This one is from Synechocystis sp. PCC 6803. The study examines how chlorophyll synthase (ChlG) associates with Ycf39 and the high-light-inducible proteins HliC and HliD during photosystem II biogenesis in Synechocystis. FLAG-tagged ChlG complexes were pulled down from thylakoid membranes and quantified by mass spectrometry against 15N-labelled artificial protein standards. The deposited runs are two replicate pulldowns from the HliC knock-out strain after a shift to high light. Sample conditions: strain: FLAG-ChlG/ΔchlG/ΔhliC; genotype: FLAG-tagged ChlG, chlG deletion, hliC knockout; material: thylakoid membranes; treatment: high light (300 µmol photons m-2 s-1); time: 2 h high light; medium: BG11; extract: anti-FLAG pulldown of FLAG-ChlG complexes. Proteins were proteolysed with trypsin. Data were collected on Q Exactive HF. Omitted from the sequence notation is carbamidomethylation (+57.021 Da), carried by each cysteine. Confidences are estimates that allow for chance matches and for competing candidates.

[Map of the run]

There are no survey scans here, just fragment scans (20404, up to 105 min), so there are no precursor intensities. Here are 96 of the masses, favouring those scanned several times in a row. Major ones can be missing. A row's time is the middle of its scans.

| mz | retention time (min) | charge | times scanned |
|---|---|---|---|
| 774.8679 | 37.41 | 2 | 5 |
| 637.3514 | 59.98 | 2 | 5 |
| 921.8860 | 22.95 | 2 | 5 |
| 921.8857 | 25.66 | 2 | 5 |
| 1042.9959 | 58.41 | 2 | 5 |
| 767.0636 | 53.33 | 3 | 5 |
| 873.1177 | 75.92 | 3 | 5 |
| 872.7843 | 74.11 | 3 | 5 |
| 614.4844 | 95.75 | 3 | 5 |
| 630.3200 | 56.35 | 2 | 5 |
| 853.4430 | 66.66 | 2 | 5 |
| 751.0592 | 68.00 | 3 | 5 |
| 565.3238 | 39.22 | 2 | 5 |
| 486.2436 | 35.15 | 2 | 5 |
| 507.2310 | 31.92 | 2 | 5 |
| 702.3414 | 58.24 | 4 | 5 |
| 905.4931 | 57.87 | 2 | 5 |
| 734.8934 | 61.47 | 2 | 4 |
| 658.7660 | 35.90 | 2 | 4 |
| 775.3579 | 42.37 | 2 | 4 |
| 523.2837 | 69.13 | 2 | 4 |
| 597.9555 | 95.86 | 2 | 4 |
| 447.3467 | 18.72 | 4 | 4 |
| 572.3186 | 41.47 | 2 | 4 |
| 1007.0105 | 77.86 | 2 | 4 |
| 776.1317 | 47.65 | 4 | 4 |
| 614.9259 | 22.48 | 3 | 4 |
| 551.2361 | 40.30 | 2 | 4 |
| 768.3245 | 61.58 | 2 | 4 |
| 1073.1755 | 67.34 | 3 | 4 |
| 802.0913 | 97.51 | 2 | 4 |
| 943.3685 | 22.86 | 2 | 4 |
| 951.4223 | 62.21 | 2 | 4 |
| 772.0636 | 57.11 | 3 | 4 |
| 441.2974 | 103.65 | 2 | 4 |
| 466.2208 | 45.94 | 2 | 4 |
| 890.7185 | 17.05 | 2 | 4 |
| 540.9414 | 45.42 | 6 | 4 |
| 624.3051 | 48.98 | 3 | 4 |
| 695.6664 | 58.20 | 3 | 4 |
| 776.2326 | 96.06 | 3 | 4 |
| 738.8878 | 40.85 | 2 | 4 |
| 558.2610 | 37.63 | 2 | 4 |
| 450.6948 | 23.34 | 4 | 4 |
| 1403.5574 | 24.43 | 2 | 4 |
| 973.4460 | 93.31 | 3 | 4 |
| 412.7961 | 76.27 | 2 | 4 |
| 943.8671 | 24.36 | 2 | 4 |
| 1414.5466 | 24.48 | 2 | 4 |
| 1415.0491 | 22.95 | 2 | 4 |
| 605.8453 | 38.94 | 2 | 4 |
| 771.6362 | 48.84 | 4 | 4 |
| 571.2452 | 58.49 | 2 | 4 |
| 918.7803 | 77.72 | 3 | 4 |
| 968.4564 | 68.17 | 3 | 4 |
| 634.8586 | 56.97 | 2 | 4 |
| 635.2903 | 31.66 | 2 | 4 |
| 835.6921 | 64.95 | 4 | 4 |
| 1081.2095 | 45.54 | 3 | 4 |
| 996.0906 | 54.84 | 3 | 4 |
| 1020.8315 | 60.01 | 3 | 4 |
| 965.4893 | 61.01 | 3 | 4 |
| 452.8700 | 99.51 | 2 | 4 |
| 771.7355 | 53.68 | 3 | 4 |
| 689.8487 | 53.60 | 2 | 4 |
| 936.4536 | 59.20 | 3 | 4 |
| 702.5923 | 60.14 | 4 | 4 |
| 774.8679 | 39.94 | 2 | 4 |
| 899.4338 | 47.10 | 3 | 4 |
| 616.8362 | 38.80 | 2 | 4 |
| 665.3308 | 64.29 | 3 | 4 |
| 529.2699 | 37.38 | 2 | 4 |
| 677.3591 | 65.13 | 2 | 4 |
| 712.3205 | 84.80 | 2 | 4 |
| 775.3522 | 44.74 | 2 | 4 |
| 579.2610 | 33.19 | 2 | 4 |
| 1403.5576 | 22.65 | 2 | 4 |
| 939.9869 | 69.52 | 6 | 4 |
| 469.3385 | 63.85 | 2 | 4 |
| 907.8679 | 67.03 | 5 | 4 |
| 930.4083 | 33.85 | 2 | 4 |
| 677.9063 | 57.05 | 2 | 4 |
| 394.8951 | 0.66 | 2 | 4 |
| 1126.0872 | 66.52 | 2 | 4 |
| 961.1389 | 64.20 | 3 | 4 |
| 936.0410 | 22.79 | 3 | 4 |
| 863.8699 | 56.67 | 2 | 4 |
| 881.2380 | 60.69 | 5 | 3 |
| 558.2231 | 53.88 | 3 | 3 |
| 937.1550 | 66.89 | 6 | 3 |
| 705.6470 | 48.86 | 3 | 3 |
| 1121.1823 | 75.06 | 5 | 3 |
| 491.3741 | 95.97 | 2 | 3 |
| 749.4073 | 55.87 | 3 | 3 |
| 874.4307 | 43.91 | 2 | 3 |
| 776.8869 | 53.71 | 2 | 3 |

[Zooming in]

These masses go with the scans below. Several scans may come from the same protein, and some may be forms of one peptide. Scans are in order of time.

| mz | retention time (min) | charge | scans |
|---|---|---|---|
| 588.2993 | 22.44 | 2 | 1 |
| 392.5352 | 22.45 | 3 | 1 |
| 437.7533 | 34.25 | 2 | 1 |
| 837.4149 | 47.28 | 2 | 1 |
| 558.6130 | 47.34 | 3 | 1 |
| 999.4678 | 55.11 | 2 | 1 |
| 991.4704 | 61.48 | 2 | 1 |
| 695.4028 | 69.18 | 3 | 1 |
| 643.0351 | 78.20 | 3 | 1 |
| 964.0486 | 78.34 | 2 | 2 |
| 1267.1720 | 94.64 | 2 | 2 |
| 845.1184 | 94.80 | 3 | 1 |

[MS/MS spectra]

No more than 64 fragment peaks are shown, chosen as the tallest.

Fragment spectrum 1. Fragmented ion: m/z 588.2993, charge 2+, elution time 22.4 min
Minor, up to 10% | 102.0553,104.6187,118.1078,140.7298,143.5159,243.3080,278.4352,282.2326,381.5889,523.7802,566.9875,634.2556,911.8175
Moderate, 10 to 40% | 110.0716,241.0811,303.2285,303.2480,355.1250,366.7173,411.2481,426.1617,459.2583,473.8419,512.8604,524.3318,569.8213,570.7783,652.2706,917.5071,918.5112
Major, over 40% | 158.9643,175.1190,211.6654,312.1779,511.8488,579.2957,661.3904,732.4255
Proposed peptide: EENAAHIVHR (0.99)
Source protein: Large ribosomal subunit protein uL4 (rplD, P73319)
Explained peaks: a1 102.0553 | imm(H) 110.0716 | y1 175.1190 | b2-H2O 241.0811 | y2 312.1779 | b3-H2O 355.1250 | y6++ 366.7173 | y3 411.2481 | b4-H2O 426.1617 | y8++ 459.2583 | y9++ 523.7802 | y4 524.3318 | p-H2O++ 579.2957 | b6-H2O 634.2556 | b6 652.2706 | y5 661.3904 | y6 732.4255 | y8 917.5071 | y8 isotope 918.5112

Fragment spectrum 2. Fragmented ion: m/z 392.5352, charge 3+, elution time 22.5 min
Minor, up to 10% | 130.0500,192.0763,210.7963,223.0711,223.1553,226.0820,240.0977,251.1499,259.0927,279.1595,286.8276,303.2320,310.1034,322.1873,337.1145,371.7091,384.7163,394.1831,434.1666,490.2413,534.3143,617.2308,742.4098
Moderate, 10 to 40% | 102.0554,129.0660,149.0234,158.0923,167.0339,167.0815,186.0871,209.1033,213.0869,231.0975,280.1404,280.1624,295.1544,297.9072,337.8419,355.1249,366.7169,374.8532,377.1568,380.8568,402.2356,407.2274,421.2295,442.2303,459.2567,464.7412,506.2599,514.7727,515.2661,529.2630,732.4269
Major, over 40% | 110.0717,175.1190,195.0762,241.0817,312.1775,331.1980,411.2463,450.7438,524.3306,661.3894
The same neutral mass as scan 1, at another charge and at about the same time. The peaks in common include that scan's y1, y2, y3, y4, y5, y6, y6++ and y8++.
Proposed peptide: EENAAHIVHR (0.99)
Source protein: Large ribosomal subunit protein uL4 (rplD, P73319)
Explained peaks: a1 102.0554 | imm(H) 110.0717 | y1-NH3 158.0923 | y1 175.1190 | int NA 186.0871 | int AH 209.1033 | int HI-CO 223.1553 | a2 231.0975 | b2-H2O 241.0817 | int HI 251.1499 | b2 259.0927 | int AAH 280.1404 | y2-NH3 295.1544 | y2 312.1775 | int AHI 322.1873 | y5++ 331.1980 | b3-H2O 355.1249 | y6++ 366.7169 | int NAAH 394.1831 | y7++ 402.2356 | y3 411.2463 | y8-NH3++ 450.7438 | y8++ 459.2567 | y9-H2O++ 514.7727 | y9-NH3++ 515.2661 | y4 524.3306 | y5 661.3894 | y6 732.4269

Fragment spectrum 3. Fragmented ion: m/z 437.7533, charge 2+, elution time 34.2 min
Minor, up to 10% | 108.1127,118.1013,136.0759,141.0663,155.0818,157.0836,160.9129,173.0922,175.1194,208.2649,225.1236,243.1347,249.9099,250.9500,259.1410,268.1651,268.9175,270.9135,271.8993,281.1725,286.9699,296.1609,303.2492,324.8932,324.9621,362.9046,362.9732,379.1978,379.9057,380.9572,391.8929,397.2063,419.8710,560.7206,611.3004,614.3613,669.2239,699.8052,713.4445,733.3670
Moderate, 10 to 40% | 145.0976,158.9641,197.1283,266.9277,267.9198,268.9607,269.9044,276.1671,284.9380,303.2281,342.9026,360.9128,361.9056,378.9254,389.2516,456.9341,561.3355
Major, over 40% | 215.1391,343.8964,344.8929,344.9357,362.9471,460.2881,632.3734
Proposed peptide: ELATALTR (0.99)
Source protein: Large ribosomal subunit protein uL4 (rplD, P73319)
Explained peaks: y1 175.1194 | a2 215.1391 | b2-H2O 225.1236 | b2 243.1347 | y2-NH3 259.1410 | y2 276.1671 | y5++ 281.1725 | b3-H2O 296.1609 | y3 389.2516 | b4-H2O 397.2063 | y4 460.2881 | y5 561.3355 | y6-H2O 614.3613 | y6 632.3734

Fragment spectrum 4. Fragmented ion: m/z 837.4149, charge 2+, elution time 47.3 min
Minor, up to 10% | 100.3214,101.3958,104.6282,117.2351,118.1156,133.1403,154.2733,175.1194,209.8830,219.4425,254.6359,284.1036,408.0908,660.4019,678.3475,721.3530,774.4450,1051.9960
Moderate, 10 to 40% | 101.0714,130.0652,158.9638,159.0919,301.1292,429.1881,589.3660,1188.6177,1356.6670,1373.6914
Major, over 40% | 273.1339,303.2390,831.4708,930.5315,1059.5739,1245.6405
Proposed peptide: NWQGEEVGNASLTLR (0.99)
Source protein: Large ribosomal subunit protein uL4 (rplD, P73319)
Explained peaks: imm(Q) 101.0714 | imm(W) 159.0919 | y1 175.1194 | a2 273.1339 | b2-NH3 284.1036 | b2 301.1292 | b3 429.1881 | y5 589.3660 | y6 660.4019 | y13-H2O++ 678.3475 | y7 774.4450 | y8 831.4708 | y9 930.5315 | y10 1059.5739 | y11 1188.6177 | y12 1245.6405 | y13-NH3 1356.6670 | y13 1373.6914

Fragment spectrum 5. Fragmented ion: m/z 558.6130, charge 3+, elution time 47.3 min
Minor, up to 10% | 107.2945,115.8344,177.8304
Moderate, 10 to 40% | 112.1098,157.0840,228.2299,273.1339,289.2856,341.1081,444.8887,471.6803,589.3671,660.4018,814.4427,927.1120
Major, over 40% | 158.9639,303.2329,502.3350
Proposed peptide: NWQGEEVGNASLTLR (0.60); alternatively something else (0.40)
Source protein: Large ribosomal subunit protein uL4 (rplD, P73319), if the peptide is right
Explained peaks: a2 273.1339 | y4 502.3350 | y5 589.3671 | y6 660.4018 | y8-NH3 814.4427

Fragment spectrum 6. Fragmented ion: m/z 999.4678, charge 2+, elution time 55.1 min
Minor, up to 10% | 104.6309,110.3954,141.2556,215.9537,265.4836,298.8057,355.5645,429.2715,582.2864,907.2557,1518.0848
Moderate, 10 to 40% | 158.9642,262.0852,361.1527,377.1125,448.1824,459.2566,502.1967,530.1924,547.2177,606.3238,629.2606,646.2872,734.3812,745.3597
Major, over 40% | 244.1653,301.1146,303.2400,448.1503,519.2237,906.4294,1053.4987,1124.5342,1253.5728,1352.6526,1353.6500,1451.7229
Proposed peptide: ADNM(ox)VVVEAFGDQFSQPK (0.99)
Source protein: Large ribosomal subunit protein uL4 (rplD, P73319)
Explained peaks: y2 244.1653 | int NM(ox) 262.0852 | b3 301.1146 | int NM(ox)V 361.1527 | int DNM(ox) 377.1125 | b4 448.1503 | int FGDQ 448.1824 | y4 459.2566 | a5 519.2237 | b5-NH3 530.1924 | b5 547.2177 | b6-CH4SO 582.2864 | y5 606.3238 | b6-NH3 629.2606 | b6 646.2872 | y6 734.3812 | b7 745.3597 | y8 906.4294 | y9 1053.4987 | y10 1124.5342 | y11 1253.5728 | y12 1352.6526 | y12 isotope 1353.6500 | y13 1451.7229

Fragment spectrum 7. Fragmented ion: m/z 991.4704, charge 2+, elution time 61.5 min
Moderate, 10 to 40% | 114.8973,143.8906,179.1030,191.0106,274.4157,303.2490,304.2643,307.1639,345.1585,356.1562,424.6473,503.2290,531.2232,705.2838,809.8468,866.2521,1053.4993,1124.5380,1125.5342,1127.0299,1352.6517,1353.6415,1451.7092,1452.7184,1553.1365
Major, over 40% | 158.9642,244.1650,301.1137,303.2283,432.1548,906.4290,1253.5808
Relative to scan 6, this peptide measures about 15.99 Da lighter. Shared peaks include that scan's b3, y2, y8, y9, y10, y11, y12 and y13. Moved by the same mass: that scan's b4 to 432.1548, b5 to 531.2232.
Proposed peptide: ADNMVVVEAFGDQFSQPK (0.99)
Source protein: Large ribosomal subunit protein uL4 (rplD, P73319)
Explained peaks: y2 244.1650 | b3 301.1137 | int NMV 345.1585 | b4 432.1548 | a5 503.2290 | b5 531.2232 | y8 906.4290 | y9 1053.4993 | y10 1124.5380 | y10 isotope 1125.5342 | y11 1253.5808 | y12 1352.6517 | y13 1451.7092 | y13 isotope 1452.7184

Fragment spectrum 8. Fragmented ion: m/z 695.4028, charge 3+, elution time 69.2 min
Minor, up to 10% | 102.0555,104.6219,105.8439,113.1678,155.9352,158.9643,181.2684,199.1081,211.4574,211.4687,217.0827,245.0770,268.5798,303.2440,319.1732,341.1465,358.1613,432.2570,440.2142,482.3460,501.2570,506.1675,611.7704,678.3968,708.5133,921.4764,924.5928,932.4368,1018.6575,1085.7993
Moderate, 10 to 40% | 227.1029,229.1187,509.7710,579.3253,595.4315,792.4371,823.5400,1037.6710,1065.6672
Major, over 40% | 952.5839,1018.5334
Proposed peptide: RVLLILDEIPENVFLSGR with an M+1 precursor (0.99)
Source protein: Large ribosomal subunit protein uL4 (rplD, P73319)
Explained peaks: imm(E) 102.0555 | int PE-CO 199.1081 | int DE-CO 217.0827 | int PE 227.1029 | int LD 229.1187 | int DE 245.0770 | y3 319.1732 | int PEN 341.1465 | int LDE 358.1613 | y4 432.2570 | int PENV 440.2142 | b4 482.3460 | y9-NH3++ 501.2570 | y9++ 509.7710 | y5 579.3253 | b5 595.4315 | y6 678.3968 | b6 708.5133 | y7 792.4371 | b7 823.5400 | y8 921.4764 | a8 924.5928 | b8 952.5839 | y9 1018.5334 | a9 1037.6710 | b9 1065.6672

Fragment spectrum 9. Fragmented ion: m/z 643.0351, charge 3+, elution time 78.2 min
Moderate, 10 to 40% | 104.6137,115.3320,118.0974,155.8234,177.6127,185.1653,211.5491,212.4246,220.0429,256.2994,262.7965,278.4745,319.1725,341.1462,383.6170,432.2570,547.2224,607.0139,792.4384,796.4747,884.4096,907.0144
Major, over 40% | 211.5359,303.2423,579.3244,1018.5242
Proposed peptide: VLLILDEIPENVFLSGR (0.90)
Source protein: Large ribosomal subunit protein uL4 (rplD, P73319)
Explained peaks: a2 185.1653 | y3 319.1725 | int PEN 341.1462 | y4 432.2570 | y5 579.3244 | y7 792.4384 | b7 796.4747 | y9 1018.5242

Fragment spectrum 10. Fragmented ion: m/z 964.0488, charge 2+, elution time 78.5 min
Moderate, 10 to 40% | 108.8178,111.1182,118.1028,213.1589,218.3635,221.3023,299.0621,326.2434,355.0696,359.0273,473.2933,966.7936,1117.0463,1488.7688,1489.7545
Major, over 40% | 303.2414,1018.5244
Proposed peptide: VLLILDEIPENVFLSGR (0.90)
Source protein: Large ribosomal subunit protein uL4 (rplD, P73319)
Explained peaks: b2 213.1589 | b3 326.2434 | y9 1018.5244 | y13 1488.7688

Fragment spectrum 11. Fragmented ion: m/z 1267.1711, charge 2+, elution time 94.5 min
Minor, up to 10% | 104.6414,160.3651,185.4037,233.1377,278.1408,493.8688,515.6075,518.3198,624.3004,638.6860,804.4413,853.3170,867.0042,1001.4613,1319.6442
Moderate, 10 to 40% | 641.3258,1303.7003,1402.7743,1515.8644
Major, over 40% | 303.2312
Proposed peptide: ADNLNIYDVLVADTIVATATALEK (0.60); alternatively something else (0.40)
Source protein: Large ribosomal subunit protein uL4 (rplD, P73319), if the peptide is right
Explained peaks: b6-NH3 624.3004 | b6 641.3258 | y8 804.4413 | b9-NH3 1001.4613 | y13 1303.7003 | y14 1402.7743 | y15 1515.8644

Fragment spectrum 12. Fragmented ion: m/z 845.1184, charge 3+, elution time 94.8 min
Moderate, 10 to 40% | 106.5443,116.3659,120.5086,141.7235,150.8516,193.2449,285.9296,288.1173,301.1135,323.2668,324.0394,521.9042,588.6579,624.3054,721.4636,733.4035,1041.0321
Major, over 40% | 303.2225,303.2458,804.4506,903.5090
Proposed peptide: ADNLNIYDVLVADTIVATATALEK (0.60); alternatively something else (0.40)
Source protein: Large ribosomal subunit protein uL4 (rplD, P73319), if the peptide is right
Explained peaks: int ADT 288.1173 | b3 301.1135 | b6-NH3 624.3054 | y7 733.4035 | y8 804.4506 | y9 903.5090

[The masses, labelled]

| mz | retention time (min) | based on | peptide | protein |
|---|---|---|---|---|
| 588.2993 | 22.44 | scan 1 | EENAAHIVHR | rplD |
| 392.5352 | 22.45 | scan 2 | EENAAHIVHR | rplD |
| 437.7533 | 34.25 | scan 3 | ELATALTR | rplD |
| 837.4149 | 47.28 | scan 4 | NWQGEEVGNASLTLR | rplD |
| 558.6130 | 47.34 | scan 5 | NWQGEEVGNASLTLR (uncertain) | rplD, if the peptide is right |
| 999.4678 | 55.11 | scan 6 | ADNM(ox)VVVEAFGDQFSQPK | rplD |
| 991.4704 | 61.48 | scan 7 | ADNMVVVEAFGDQFSQPK | rplD |
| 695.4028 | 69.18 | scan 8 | RVLLILDEIPENVFLSGR with an M+1 precursor | rplD |
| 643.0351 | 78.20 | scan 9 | VLLILDEIPENVFLSGR | rplD |
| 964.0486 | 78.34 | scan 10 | VLLILDEIPENVFLSGR | rplD |
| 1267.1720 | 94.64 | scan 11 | ADNLNIYDVLVADTIVATATALEK (uncertain) | rplD, if the peptide is right |
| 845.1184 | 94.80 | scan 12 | ADNLNIYDVLVADTIVATATALEK (uncertain) | rplD, if the peptide is right |

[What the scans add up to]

- Scans 1, 2, 3, 4, 6, 7, 8, 9 and 10: 6 peptides of Large ribosomal subunit protein uL4 (rplD, P73319). These scans cover residues 8-22, 26-35, 118-135, 138-145 and 153-170 of its 210 residues. Scans 5, 11 and 12 may belong here too.